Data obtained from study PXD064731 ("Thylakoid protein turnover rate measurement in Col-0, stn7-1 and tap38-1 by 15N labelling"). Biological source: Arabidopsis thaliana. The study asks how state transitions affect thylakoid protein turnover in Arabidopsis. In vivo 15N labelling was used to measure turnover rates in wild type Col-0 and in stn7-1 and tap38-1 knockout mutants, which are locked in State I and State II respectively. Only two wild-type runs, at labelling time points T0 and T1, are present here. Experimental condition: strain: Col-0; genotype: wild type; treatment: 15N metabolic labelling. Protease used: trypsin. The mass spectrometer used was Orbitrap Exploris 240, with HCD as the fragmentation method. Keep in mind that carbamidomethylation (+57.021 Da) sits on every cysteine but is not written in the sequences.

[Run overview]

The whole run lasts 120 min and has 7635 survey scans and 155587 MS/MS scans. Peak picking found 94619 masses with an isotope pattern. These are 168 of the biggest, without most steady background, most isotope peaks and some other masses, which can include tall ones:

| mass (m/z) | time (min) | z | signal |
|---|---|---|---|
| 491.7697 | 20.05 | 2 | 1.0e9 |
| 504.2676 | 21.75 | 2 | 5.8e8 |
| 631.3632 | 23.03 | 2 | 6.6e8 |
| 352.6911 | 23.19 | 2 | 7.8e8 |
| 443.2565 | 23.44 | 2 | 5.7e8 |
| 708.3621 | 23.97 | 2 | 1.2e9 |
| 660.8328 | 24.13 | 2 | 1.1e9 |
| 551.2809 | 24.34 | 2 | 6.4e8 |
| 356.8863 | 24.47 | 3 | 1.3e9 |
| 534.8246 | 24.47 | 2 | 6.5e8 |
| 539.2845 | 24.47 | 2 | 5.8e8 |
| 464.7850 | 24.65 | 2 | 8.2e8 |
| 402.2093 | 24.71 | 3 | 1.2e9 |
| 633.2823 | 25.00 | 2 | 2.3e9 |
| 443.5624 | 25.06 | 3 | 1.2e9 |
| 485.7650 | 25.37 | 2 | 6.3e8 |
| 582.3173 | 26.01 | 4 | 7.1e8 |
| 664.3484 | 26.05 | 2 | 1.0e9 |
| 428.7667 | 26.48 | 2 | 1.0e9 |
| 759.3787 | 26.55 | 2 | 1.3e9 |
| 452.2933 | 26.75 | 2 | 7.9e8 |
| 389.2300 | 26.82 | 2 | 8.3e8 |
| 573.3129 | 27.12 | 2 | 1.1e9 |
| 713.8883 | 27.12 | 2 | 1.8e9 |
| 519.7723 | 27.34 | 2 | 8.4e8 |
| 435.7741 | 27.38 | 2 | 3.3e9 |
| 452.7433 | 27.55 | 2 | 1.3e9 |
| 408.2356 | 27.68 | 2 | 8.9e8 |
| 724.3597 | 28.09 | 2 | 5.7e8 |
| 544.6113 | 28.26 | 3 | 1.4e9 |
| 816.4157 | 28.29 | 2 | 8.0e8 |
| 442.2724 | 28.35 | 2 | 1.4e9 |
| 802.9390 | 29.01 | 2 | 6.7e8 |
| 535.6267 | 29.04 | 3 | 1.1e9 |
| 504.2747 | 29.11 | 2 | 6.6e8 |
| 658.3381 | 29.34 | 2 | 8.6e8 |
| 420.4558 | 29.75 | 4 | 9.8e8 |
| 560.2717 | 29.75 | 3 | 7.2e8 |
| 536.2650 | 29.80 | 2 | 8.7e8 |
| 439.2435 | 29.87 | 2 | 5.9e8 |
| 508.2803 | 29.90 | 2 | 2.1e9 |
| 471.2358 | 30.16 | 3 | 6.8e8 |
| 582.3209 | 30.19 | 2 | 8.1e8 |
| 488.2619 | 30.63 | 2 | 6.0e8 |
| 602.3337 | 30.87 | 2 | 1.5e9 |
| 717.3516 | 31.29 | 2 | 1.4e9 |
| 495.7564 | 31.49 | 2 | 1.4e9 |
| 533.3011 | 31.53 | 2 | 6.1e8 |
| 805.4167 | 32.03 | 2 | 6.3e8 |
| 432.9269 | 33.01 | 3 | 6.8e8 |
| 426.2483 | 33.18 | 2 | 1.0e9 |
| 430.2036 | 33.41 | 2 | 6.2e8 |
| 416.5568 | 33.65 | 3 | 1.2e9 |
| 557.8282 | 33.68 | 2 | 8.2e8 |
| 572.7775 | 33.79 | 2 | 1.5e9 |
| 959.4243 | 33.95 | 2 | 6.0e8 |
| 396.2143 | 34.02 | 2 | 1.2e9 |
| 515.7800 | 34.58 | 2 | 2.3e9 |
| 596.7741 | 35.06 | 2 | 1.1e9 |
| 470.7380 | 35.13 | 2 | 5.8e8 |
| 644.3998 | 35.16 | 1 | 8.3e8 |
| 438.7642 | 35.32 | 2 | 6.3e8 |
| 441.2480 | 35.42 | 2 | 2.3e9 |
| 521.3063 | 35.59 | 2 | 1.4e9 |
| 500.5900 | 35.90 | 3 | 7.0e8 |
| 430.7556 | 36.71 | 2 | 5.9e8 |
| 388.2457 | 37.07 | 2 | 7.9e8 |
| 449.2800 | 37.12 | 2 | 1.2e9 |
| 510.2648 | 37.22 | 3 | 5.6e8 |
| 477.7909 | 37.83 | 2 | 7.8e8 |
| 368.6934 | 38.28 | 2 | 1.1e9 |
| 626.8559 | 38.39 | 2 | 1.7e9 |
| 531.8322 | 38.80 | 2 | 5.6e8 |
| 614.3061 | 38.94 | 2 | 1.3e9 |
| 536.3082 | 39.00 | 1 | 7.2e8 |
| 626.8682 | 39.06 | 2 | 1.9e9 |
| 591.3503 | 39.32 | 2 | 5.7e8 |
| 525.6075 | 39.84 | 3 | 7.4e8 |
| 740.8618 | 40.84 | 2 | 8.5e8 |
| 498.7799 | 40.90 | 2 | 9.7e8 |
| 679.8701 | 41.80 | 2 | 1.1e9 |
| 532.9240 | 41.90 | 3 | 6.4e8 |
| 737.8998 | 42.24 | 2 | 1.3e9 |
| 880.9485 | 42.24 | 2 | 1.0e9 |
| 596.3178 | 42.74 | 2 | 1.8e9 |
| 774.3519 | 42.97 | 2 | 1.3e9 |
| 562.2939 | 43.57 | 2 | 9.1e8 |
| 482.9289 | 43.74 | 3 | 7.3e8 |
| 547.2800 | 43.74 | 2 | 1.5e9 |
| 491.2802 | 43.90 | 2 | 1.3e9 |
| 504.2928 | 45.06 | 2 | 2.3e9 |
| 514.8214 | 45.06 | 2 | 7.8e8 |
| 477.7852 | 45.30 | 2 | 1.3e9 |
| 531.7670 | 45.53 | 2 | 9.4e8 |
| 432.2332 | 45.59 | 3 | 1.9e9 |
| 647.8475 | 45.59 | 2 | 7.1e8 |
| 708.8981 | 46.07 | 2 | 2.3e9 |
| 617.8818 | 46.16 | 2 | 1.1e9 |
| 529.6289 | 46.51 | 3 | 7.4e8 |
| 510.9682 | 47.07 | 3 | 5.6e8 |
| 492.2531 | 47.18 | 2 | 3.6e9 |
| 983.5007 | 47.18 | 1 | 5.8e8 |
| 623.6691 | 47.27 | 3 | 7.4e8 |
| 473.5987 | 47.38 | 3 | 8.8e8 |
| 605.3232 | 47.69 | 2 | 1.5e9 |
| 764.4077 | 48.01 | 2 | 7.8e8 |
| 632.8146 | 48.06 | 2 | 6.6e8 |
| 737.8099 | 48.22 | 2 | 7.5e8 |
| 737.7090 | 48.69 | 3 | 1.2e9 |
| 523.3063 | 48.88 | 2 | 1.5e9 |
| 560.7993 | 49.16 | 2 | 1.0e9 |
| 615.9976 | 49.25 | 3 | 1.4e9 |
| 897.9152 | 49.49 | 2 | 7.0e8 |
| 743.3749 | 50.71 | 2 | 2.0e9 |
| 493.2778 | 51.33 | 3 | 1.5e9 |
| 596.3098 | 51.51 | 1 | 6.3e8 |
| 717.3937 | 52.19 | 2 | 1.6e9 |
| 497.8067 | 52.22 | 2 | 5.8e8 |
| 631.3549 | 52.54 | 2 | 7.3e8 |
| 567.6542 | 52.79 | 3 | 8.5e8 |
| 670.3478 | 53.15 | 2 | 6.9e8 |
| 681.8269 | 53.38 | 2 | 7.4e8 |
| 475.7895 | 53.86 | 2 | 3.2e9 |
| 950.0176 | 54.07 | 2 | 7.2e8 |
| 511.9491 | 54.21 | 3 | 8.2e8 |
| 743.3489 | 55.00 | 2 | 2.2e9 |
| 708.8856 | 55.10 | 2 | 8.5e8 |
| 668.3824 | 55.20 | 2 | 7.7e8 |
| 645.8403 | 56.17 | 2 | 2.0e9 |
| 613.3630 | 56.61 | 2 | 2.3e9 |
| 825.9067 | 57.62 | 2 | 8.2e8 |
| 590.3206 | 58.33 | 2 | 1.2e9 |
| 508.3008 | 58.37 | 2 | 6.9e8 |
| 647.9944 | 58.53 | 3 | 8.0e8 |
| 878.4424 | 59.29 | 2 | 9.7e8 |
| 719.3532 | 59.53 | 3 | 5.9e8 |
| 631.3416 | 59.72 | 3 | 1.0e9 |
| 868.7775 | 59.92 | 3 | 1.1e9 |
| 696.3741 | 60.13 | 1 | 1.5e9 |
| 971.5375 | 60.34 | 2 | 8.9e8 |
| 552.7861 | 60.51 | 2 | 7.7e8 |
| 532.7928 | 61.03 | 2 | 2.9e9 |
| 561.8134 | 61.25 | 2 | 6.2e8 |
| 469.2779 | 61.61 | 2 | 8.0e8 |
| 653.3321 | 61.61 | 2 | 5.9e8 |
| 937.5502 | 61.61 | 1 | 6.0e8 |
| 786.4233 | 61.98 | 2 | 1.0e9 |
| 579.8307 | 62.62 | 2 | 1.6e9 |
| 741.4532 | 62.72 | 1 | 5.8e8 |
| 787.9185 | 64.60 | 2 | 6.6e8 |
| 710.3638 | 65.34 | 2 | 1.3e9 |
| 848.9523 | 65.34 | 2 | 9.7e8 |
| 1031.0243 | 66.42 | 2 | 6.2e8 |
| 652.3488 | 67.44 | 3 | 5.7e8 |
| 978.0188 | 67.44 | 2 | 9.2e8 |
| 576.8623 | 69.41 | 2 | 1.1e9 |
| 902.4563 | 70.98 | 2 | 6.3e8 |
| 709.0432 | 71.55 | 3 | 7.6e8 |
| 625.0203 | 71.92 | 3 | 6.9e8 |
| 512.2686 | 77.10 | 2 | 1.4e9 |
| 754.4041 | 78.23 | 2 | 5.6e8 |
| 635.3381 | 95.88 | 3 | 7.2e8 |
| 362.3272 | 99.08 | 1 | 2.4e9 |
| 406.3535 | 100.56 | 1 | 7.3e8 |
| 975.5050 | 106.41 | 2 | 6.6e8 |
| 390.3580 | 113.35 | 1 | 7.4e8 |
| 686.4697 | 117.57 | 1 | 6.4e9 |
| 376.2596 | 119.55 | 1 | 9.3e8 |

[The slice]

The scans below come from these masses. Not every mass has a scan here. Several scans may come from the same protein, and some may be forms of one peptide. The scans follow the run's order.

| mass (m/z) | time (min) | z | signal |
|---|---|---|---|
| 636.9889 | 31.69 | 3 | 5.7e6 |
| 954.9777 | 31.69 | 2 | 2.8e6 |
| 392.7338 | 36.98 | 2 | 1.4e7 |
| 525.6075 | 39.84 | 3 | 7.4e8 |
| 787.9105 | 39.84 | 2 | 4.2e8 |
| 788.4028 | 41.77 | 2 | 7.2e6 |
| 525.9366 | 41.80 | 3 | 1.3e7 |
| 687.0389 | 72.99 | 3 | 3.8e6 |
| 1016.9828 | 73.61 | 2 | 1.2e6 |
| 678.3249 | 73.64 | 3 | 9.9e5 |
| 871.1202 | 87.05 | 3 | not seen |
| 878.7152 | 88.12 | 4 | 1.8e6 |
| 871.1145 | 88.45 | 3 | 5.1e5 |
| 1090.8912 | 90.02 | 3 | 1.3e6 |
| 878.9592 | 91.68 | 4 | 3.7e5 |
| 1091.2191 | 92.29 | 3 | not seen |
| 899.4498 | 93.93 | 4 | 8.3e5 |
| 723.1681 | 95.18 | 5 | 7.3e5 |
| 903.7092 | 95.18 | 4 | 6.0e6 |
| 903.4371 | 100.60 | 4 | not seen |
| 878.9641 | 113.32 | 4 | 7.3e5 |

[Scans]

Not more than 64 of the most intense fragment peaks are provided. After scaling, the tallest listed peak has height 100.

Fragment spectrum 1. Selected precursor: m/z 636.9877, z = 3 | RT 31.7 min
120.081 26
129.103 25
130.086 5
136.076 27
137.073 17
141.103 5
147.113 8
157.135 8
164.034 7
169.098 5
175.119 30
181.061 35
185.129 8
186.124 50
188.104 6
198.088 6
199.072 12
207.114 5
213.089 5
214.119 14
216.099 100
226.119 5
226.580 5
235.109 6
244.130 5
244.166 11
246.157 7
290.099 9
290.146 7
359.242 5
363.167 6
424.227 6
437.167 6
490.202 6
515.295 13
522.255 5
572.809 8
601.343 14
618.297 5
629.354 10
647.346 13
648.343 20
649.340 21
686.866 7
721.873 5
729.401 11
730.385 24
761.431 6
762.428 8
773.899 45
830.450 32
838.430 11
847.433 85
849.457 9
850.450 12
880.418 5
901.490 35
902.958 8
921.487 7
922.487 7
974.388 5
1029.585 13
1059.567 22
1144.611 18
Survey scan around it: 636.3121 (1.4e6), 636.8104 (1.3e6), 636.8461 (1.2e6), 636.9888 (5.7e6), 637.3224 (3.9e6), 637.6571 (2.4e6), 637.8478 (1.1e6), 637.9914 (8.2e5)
Fragment ions: 175.12 is y1 | 246.16 is y2 | 359.24 is y3 | 601.34 is y5 | 729.40 is y6 | 830.45 is y7 | 901.49 is y8 | 1029.59 is y9 | 515.30 is y9^2+ | 1144.61 is y10 | 572.81 is y10^2+ | 629.35 is y11^2+ | 686.87 is y12^2+ | 730.39 is y13^2+ | 773.90 is y14^2+ | 847.43 is y15^2+ | 216.10 is b2 | 363.17 is b3 | 721.87 is y13-NH3^2+ | 838.43 is y15-H2O^2+ | 198.09 is b2-H2O | 199.07 is b2-NH3 | 188.10 is a2 | 157.14 is internal-LA-CO | 185.13 is internal-LA | 207.11 is internal-FS-CO | 235.11 is internal-FS | 244.13 is internal-DK | 290.10 is internal-SSD | 437.17 is internal-FSSD | 120.08 is imm F
Candidate: SQFSSDLDKATQNQLAR (99%)

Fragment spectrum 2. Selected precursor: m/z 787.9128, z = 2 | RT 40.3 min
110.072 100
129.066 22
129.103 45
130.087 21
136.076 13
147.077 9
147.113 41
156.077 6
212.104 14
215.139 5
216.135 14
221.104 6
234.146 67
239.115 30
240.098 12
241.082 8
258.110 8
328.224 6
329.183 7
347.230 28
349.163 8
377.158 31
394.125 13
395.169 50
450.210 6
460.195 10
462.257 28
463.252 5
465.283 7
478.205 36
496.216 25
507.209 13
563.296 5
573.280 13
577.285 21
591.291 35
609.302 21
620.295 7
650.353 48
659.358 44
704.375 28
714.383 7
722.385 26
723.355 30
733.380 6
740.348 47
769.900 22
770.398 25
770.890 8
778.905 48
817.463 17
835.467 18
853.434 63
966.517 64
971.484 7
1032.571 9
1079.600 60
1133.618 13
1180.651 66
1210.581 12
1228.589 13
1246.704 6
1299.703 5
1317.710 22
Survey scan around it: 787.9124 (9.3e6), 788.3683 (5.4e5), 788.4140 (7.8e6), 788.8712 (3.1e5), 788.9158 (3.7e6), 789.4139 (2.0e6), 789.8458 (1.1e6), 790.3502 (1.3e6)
Fragment ions: 147.11 is y1 | 234.15 is y2 | 347.23 is y3 | 462.26 is y4 | 577.29 is y5 | 740.35 is y6 | 853.43 is y7 | 966.52 is y8 | 1079.60 is y9 | 1180.65 is y10 | 1317.71 is y11 | 659.36 is y11^2+ | 258.11 is b2 | 395.17 is b3 | 496.22 is b4 | 609.30 is b5 | 722.39 is b6 | 835.47 is b7 | 1228.59 is b10 | 129.10 is y1-H2O | 130.09 is y1-NH3 | 216.14 is y2-H2O | 1299.70 is y11-H2O | 650.35 is y11-H2O^2+ | 714.38 is y12-H2O^2+ | 240.10 is b2-H2O | 241.08 is b2-NH3 | 377.16 is b3-H2O | 478.21 is b4-H2O | 591.29 is b5-H2O | 704.38 is b6-H2O | 817.46 is b7-H2O | 1210.58 is b10-H2O | 778.91 is parent-H2O^2+ | 215.14 is internal-TL | 221.10 is internal-HT-H2O | 239.12 is internal-HT | 328.22 is internal-TLI | 394.13 is internal-YDD | 465.28 is internal-HTLI | 507.21 is internal-IYDD | 110.07 is imm H | 136.08 is imm Y
Candidate: EQHTLIIYDDLSK (99%)

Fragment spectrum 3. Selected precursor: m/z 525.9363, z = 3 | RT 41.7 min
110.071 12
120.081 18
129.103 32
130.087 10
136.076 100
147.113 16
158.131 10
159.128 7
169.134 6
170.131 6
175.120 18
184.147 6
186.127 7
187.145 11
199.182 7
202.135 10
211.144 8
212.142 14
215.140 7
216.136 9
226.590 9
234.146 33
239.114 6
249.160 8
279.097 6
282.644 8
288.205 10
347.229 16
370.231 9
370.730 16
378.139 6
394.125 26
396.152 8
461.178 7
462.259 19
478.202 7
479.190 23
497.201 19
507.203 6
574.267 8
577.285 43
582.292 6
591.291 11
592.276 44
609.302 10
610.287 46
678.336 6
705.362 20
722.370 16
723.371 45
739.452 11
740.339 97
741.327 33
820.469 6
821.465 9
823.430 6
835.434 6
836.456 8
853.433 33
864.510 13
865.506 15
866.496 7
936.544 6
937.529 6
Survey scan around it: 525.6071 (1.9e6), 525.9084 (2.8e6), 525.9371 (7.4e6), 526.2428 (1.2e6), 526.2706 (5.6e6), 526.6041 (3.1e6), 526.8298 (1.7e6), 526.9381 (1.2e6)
Compared with scan 2, the neutral mass is about 0.98 Da heavier. The peaks in common include scan 2's y1, y2, y3, y4, y5, y6 and y7. Moved by the same mass: scan 2's b3 to 396.15, b4 to 497.20, b5 to 610.29, b6 to 723.37, b7 to 836.46.
Fragment ions: 147.11 is y1 | 234.15 is y2 | 347.23 is y3 | 462.26 is y4 | 577.29 is y5 | 740.34 is y6 | 853.43 is y7 | 396.15 is b3 | 497.20 is b4 | 610.29 is b5 | 723.37 is b6 | 836.46 is b7 | 129.10 is y1-H2O | 130.09 is y1-NH3 | 216.14 is y2-H2O | 378.14 is b3-H2O | 479.19 is b4-H2O | 592.28 is b5-H2O | 705.36 is b6-H2O | 582.29 is a5 | 187.15 is internal-TL-CO | 215.14 is internal-TL | 239.11 is internal-HT | 279.10 is internal-YD | 394.13 is internal-YDD | 110.07 is imm H | 136.08 is imm Y
Candidate: EQ[+0.9840]HTLIIYDDLSK (95%)

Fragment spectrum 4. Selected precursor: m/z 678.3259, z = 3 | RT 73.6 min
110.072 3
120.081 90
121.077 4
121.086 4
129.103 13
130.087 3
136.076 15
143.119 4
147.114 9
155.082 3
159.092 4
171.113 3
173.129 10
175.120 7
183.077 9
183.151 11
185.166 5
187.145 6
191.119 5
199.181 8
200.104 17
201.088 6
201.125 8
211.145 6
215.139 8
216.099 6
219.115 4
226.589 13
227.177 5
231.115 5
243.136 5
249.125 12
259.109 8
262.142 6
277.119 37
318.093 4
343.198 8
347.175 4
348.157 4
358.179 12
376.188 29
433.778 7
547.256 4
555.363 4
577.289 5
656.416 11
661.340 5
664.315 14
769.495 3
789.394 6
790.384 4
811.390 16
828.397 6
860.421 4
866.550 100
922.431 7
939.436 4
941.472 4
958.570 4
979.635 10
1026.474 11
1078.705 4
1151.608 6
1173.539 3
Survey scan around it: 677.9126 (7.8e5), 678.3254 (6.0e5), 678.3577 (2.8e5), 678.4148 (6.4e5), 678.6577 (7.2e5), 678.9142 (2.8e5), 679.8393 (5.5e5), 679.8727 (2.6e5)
Fragment ions: 147.11 is y1 | 262.14 is y2 | 577.29 is y5 | 664.32 is y6 | 811.39 is y7 | 939.44 is y8 | 1026.47 is y9 | 1173.54 is y10 | 200.10 is b2 | 347.18 is b3 | 547.26 is b5 | 789.39 is b7 | 860.42 is b8 | 129.10 is y1-H2O | 130.09 is y1-NH3 | 922.43 is y8-NH3 | 183.08 is b2-NH3 | 348.16 is internal-FAE | 120.08 is imm F | 121.09 is imm F M+1
Candidate: AQFAELEAFSQFSSDLDK (99%)

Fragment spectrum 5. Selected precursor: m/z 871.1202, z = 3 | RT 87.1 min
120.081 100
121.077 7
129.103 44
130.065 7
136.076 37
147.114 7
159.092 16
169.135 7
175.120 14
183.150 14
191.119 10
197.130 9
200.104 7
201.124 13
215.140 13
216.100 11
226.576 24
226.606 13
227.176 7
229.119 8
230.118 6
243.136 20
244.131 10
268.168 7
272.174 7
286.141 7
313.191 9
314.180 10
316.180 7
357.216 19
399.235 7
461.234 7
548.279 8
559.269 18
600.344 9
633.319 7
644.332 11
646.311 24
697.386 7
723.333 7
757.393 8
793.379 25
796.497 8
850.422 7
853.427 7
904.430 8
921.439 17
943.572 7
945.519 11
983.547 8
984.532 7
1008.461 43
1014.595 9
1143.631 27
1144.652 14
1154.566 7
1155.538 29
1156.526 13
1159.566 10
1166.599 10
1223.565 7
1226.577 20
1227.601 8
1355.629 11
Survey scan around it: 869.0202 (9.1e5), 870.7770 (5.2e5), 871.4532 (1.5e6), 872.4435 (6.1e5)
Fragment ions: 147.11 is y1 | 244.13 is y2 | 357.22 is y3 | 559.27 is y5 | 646.31 is y6 | 793.38 is y7 | 921.44 is y8 | 1008.46 is y9 | 1155.54 is y10 | 1226.58 is y11 | 1355.63 is y12 | 796.50 is b7 | 943.57 is b8 | 1014.60 is b9 | 1143.63 is b10 | 129.10 is y1-H2O | 169.14 is b3-H2O^2+ | 200.10 is internal-AQ | 201.12 is internal-DL-CO | 215.14 is internal-LE-CO | 216.10 is internal-SQ | 229.12 is internal-DL | 243.14 is internal-LE | 313.19 is internal-LAQ | 120.08 is imm F
Candidate: LKLELAQFAELEAFSQFSSDLD[-18.0106]K (85%)

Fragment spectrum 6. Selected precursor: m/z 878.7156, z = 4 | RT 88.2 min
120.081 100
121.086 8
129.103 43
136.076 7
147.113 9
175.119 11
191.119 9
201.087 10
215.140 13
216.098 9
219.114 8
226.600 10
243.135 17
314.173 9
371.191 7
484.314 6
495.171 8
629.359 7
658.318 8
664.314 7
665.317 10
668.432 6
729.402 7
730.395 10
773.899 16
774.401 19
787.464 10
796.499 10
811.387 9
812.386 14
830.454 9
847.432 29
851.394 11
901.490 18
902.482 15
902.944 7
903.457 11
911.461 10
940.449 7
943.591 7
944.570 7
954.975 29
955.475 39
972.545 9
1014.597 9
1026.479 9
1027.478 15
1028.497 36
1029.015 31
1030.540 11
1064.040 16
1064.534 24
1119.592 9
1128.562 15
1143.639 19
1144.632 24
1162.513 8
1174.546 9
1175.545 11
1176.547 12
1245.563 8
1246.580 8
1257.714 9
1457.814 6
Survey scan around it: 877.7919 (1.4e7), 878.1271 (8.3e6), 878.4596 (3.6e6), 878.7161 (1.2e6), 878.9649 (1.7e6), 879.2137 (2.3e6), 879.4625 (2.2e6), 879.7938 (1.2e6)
Compared with scan 1, the neutral mass is about 1602.89 Da heavier. The peaks in common include that scan's y1, y6, y7, y8, y11^2+, y14^2+ and y15^2+.
Fragment ions: 175.12 is y1 | 729.40 is y6 | 830.45 is y7 | 901.49 is y8 | 1257.71 is y11 | 629.36 is y11^2+ | 773.90 is y14^2+ | 847.43 is y15^2+ | 911.46 is y16^2+ | 954.98 is y17^2+ | 1028.50 is y18^2+ | 1064.04 is y19^2+ | 1128.56 is y20^2+ | 484.31 is b4 | 668.43 is b6 | 796.50 is b7 | 1014.60 is b9 | 1143.64 is b10 | 902.94 is y16-NH3^2+ | 191.12 is internal-FA-CO | 201.09 is internal-AE | 215.14 is internal-LE-CO | 216.10 is internal-SQ | 219.11 is internal-FA | 243.14 is internal-LE | 314.17 is internal-ELA | 120.08 is imm F | 121.09 is imm F M+1 | 774.40 is y14^2+ M+1 | 955.48 is y17^2+ M+1 | 1064.53 is y19^2+ M+1
Candidate: LKLELAQFAELEAFSQFSSDLDKATQNQLAR (99%)

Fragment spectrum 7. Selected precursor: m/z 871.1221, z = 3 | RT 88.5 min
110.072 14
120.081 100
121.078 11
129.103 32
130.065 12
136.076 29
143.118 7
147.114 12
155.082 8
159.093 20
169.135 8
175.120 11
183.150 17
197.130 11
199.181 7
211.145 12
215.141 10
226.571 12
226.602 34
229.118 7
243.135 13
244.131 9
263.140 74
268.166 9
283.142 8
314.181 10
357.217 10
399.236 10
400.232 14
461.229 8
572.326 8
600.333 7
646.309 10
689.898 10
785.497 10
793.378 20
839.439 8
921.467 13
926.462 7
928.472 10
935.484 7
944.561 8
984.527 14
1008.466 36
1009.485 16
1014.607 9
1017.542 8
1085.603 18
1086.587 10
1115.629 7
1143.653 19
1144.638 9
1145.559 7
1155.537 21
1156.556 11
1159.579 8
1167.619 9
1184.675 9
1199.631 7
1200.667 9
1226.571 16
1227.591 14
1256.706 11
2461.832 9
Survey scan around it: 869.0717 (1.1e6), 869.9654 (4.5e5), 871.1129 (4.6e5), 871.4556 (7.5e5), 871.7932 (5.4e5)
The same precursor as scan 5. The peaks in common include that scan's y1, y2, y3, y6, y7, y9, y10 and y11.
Fragment ions: 147.11 is y1 | 244.13 is y2 | 357.22 is y3 | 646.31 is y6 | 793.38 is y7 | 461.23 is y8^2+ | 1008.47 is y9 | 1155.54 is y10 | 1226.57 is y11 | 1014.61 is b9 | 1143.65 is b10 | 572.33 is b10^2+ | 129.10 is y1-H2O | 169.14 is b3-H2O^2+ | 120.08 is imm F
Candidate: LKLELAQFAELEAFSQFSSDLD[-18.0106]K (85%)

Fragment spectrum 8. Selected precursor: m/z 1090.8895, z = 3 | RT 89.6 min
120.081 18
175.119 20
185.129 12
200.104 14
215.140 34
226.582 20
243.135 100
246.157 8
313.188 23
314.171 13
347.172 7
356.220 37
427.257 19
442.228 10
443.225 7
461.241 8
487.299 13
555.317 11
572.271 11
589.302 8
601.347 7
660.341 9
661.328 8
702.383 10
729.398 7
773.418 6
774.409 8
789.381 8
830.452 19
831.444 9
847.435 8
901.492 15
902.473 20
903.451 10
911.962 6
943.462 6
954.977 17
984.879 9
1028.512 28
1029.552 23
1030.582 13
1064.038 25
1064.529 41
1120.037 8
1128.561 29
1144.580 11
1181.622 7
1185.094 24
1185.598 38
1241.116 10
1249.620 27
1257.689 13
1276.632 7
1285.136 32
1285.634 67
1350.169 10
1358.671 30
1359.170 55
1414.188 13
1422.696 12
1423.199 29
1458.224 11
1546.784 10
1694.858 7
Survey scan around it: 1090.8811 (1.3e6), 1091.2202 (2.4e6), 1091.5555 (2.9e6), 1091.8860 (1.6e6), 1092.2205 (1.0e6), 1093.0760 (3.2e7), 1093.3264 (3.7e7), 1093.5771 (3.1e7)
Against scan 6, the neutral mass is about 241.19 Da lighter. Recurring here: that scan's y7, y8, y11, y15^2+, y17^2+, y18^2+, y19^2+ and y20^2+. Shifted by that mass: scan 6's b4 to 243.14 (b2 here), b7 to 555.32 (b5 here), b9 to 773.42 (b7 here), b10 to 902.47 (b8 here).
Fragment ions: 175.12 is y1 | 246.16 is y2 | 487.30 is y4 | 601.35 is y5 | 729.40 is y6 | 830.45 is y7 | 901.49 is y8 | 1257.69 is y11 | 1546.78 is y14 | 847.44 is y15^2+ | 954.98 is y17^2+ | 1028.51 is y18^2+ | 1064.04 is y19^2+ | 1128.56 is y20^2+ | 1185.09 is y21^2+ | 1249.62 is y22^2+ | 1285.14 is y23^2+ | 1358.67 is y24^2+ | 1422.70 is y25^2+ | 1458.22 is y26^2+ | 243.14 is b2 | 356.22 is b3 | 427.26 is b4 | 555.32 is b5 | 702.38 is b6 | 773.42 is b7 | 902.47 is b8 | 1144.58 is b10 | 1185.60 is b21^2+ | 1120.04 is y20-NH3^2+ | 1241.12 is y22-NH3^2+ | 1276.63 is y23-NH3^2+ | 1350.17 is y24-NH3^2+ | 1414.19 is y25-NH3^2+ | 215.14 is a2 | 185.13 is internal-LA | 200.10 is internal-AQ | 313.19 is internal-LAQ | 314.17 is internal-ELA | 347.17 is internal-AQF | 442.23 is internal-ELAQ | 461.24 is internal-FAEL | 120.08 is imm F | 1285.63 is y23^2+ M+1 | 1359.17 is y24^2+ M+1 | 1423.20 is y25^2+ M+1
Candidate: LELAQFAELEAFSQFSSDLDKATQNQLAR (99%)

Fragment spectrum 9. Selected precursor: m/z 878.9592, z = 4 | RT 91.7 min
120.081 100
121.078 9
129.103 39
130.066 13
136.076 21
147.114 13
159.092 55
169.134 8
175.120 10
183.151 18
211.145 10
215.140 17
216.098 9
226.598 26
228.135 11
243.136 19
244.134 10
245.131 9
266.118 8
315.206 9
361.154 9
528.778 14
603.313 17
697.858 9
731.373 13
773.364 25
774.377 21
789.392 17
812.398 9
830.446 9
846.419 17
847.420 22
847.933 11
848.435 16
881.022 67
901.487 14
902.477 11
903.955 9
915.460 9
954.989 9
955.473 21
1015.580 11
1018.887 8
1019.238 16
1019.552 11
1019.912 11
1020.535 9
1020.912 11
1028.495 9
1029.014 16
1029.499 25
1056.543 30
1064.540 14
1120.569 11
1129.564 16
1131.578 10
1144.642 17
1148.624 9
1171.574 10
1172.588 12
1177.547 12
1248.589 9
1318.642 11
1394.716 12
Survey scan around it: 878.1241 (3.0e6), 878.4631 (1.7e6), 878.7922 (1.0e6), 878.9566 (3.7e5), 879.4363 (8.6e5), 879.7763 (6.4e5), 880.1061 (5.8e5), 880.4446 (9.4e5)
Fragment ions: 175.12 is y1 | 830.45 is y7 | 901.49 is y8 | 847.42 is y15^2+ | 954.99 is y17^2+ | 1028.50 is y18^2+ | 1015.58 is b9 | 1144.64 is b10 | 169.13 is b3-H2O^2+ | 120.08 is imm F
Candidate: LKLELAQ[+0.9840]FAELEAFSQFSSDLDKATQNQLAR (25%); alternatively LKLELAQFAELEAFSQ[+0.9840]FSSDLDKATQNQLAR (15%); alternatively LKLELAQFAELEAFSQFSSDLDKATQN[+0.9840]QLAR (5%)
The peaks do not settle the modification site.

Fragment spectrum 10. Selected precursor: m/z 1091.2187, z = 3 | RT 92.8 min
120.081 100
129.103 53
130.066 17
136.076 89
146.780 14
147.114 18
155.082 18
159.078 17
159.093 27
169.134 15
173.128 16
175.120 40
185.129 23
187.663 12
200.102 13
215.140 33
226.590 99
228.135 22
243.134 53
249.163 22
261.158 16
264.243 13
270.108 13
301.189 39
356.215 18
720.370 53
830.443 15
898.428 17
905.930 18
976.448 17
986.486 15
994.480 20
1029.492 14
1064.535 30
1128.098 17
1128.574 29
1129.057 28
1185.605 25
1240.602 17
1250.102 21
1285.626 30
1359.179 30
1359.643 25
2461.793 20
Fragment ions: 175.12 is y1 | 830.44 is y7 | 1064.54 is y19^2+ | 1129.06 is y20^2+ | 1185.61 is y21^2+ | 1250.10 is y22^2+ | 1285.63 is y23^2+ | 1359.18 is y24^2+ | 243.13 is b2 | 356.22 is b3 | 215.14 is a2 | 301.19 is internal-KAT | 120.08 is imm F
Candidate: LELAQFAELEAFSQ[+0.9840]FSSDLDKATQNQLAR (50%); alternatively LELAQFAELEAFSQFSSDLDKATQN[+0.9840]QLAR (15%); alternatively LELAQFAELEAFSQFSSDLDKATQNQ[+0.9840]LAR (10%); alternatively LELAQFAELEAFSQFSSDLDKATQ[+0.9840]NQLAR (5%)
The peaks do not settle the modification site.

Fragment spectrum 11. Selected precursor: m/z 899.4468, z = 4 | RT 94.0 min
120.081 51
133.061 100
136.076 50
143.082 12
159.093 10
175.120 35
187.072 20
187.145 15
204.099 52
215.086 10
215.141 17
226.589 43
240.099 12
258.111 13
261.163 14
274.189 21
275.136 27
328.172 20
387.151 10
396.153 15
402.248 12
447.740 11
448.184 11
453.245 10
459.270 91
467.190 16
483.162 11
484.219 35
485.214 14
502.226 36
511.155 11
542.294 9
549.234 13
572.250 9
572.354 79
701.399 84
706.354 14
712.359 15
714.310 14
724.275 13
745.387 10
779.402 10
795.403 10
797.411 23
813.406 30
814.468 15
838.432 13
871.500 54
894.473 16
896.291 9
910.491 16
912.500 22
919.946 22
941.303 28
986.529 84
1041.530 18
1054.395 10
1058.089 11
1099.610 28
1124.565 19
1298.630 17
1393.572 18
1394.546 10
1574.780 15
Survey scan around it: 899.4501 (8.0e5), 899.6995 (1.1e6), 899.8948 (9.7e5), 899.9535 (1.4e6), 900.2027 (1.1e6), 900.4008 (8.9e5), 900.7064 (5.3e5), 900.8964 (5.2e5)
Fragment ions: 175.12 is y1 | 274.19 is y2 | 402.25 is y3 | 459.27 is y4 | 572.35 is y5 | 701.40 is y6 | 814.47 is y7 | 871.50 is y8 | 986.53 is y9 | 1099.61 is y10 | 1574.78 is y15-NH3 | 838.43 is y16-NH3^2+ | 919.95 is y17-NH3^2+ | 396.15 is b4-H2O | 467.19 is b5-H2O | 187.15 is internal-LT-CO | 215.14 is internal-LT | 240.10 is internal-EQ-H2O | 258.11 is internal-EQ | 387.15 is internal-EEQ | 136.08 is imm Y
Candidate: [-17.0265]-QSQSAPLTVEEQIMTIYTGTNGYLDGLEIGQVR (90%)

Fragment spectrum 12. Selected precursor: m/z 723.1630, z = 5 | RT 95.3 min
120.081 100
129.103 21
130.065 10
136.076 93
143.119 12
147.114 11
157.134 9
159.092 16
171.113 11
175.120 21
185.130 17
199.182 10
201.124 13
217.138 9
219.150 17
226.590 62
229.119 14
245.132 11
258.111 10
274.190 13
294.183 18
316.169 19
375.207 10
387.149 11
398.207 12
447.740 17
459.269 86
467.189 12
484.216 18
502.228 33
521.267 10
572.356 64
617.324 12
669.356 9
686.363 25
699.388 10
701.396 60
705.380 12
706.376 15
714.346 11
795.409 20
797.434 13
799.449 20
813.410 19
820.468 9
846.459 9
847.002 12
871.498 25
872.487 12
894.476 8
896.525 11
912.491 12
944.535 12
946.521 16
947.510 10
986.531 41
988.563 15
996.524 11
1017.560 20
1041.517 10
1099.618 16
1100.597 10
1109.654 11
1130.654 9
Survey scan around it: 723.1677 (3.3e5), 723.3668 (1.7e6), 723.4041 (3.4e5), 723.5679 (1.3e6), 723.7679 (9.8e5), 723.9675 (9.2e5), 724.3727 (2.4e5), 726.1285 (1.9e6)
Against scan 11, this peptide measures about 17.02 Da heavier. Recurring here: that scan's y1, y2, y4, y5, y6, y8, y9 and y10.
Fragment ions: 175.12 is y1 | 274.19 is y2 | 459.27 is y4 | 572.36 is y5 | 701.40 is y6 | 871.50 is y8 | 986.53 is y9 | 1099.62 is y10 | 502.23 is b5 | 813.41 is b8 | 912.49 is b9 | 1041.52 is b10 | 484.22 is b5-H2O | 795.41 is b8-H2O | 894.48 is b9-H2O | 143.12 is internal-GL-CO | 171.11 is internal-GL | 201.12 is internal-TV | 217.14 is internal-IM-CO | 229.12 is internal-VE | 245.13 is internal-IM | 258.11 is internal-EQ | 136.08 is imm Y
Candidate: QSQSAPLTVEEQIMTIYTGTNGYLDGLEIGQVR (90%)

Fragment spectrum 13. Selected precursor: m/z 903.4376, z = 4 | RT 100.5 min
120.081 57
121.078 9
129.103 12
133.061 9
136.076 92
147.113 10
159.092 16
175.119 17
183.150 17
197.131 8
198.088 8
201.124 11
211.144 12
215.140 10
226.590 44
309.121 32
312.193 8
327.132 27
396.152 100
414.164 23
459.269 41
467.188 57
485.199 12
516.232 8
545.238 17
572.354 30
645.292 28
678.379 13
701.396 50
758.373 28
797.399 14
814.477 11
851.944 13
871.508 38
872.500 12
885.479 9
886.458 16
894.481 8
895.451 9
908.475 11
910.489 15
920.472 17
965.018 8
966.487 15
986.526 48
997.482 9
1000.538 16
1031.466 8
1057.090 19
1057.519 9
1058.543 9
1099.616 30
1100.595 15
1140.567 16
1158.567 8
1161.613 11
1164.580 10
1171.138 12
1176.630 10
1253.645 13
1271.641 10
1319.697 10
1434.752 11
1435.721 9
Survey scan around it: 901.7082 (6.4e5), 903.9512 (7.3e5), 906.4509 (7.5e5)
Against scan 11, the neutral mass is about 15.96 Da heavier. Shared peaks include scan 11's y1, y4, y5, y6, y7, y8, y9 and y10.
Fragment ions: 175.12 is y1 | 459.27 is y4 | 572.35 is y5 | 701.40 is y6 | 814.48 is y7 | 871.51 is y8 | 986.53 is y9 | 1099.62 is y10 | 1319.70 is y12 | 327.13 is b3 | 414.16 is b4 | 485.20 is b5 | 895.45 is b9 | 309.12 is b3-H2O | 396.15 is b4-H2O | 467.19 is b5-H2O | 183.15 is internal-PL-CO | 197.13 is internal-LT-H2O | 201.12 is internal-TV | 211.14 is internal-PL | 215.14 is internal-LT | 312.19 is internal-PLT | 136.08 is imm Y
Candidate: [-17.0265]-QSQSAPLTVEEQIM[+15.9949]TIYTGTNGYLDGLEIGQVR (90%)

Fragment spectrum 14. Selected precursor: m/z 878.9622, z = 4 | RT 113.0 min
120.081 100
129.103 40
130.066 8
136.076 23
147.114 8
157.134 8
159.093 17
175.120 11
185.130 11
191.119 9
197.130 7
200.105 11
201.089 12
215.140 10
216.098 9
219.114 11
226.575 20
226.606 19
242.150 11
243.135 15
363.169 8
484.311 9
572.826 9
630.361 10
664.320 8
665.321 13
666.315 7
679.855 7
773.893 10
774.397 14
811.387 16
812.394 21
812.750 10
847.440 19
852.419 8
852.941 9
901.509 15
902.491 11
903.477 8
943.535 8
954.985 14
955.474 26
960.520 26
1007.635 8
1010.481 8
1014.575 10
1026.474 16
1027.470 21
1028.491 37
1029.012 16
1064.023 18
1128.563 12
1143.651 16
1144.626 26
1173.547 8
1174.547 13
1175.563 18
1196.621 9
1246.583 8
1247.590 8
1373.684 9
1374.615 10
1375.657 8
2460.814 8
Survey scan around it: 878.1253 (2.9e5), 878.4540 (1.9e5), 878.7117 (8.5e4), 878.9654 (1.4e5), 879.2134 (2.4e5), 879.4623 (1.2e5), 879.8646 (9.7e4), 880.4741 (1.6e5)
Fragment ions: 175.12 is y1 | 901.51 is y8 | 1144.63 is y10 | 773.89 is y14^2+ | 847.44 is y15^2+ | 954.99 is y17^2+ | 1028.49 is y18^2+ | 1064.02 is y19^2+ | 1128.56 is y20^2+ | 484.31 is b4 | 1143.65 is b10 | 363.17 is internal-FSQ | 120.08 is imm F | 774.40 is y14^2+ M+1
Candidate: LKLELAQFAELEAFSQFSSDLDKATQNQLAR isolated at M+1 (80%)

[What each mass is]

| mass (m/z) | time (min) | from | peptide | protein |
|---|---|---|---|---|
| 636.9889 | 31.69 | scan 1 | SQFSSDLDKATQNQLAR | atpA |
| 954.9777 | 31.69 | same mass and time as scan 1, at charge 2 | SQFSSDLDKATQNQLAR | atpA |
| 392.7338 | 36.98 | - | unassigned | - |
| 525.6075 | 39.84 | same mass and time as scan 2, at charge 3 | EQHTLIIYDDLSK | atpA |
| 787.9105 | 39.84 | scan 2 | EQHTLIIYDDLSK | atpA |
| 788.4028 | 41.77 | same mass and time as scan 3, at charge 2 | EQ[+0.9840]HTLIIYDDLSK | atpA |
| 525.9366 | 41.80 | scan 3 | EQ[+0.9840]HTLIIYDDLSK | atpA |
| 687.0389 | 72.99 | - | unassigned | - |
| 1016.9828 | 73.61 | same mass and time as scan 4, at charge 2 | AQFAELEAFSQFSSDLDK | atpA |
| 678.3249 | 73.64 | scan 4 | AQFAELEAFSQFSSDLDK | atpA |
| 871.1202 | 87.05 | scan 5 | LKLELAQFAELEAFSQFSSDLD[-18.0106]K | atpA |
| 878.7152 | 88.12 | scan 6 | LKLELAQFAELEAFSQFSSDLDKATQNQLAR | atpA |
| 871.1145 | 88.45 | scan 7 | LKLELAQFAELEAFSQFSSDLD[-18.0106]K | atpA |
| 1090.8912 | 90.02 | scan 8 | LELAQFAELEAFSQFSSDLDKATQNQLAR | atpA |
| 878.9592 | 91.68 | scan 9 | LKLELAQ[+0.9840]FAELEAFSQFSSDLDKATQNQLAR (only a guess) | atpA, if the peptide is right |
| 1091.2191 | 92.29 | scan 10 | LELAQFAELEAFSQ[+0.9840]FSSDLDKATQNQLAR (only a guess) | atpA, if the peptide is right |
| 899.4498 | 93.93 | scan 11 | [-17.0265]-QSQSAPLTVEEQIMTIYTGTNGYLDGLEIGQVR | atpA |
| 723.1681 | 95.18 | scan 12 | QSQSAPLTVEEQIMTIYTGTNGYLDGLEIGQVR | atpA |
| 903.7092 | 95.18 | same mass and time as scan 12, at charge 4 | QSQSAPLTVEEQIMTIYTGTNGYLDGLEIGQVR | atpA |
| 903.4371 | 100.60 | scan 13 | [-17.0265]-QSQSAPLTVEEQIM[+15.9949]TIYTGTNGYLDGLEIGQVR | atpA |
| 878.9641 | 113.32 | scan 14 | LKLELAQFAELEAFSQFSSDLDKATQNQLAR isolated at M+1 (uncertain) | atpA, if the peptide is right |

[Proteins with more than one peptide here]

- Scans 1, 2, 3, 4, 5, 6, 7, 8, 11, 12 and 13: 7 peptides of ATP synthase subunit alpha, chloroplastic (atpA, P56757). These scans cover residues 254-266, 383-413 and 423-455 of its 507 residues. Scans 9, 10 and 14 may belong here too.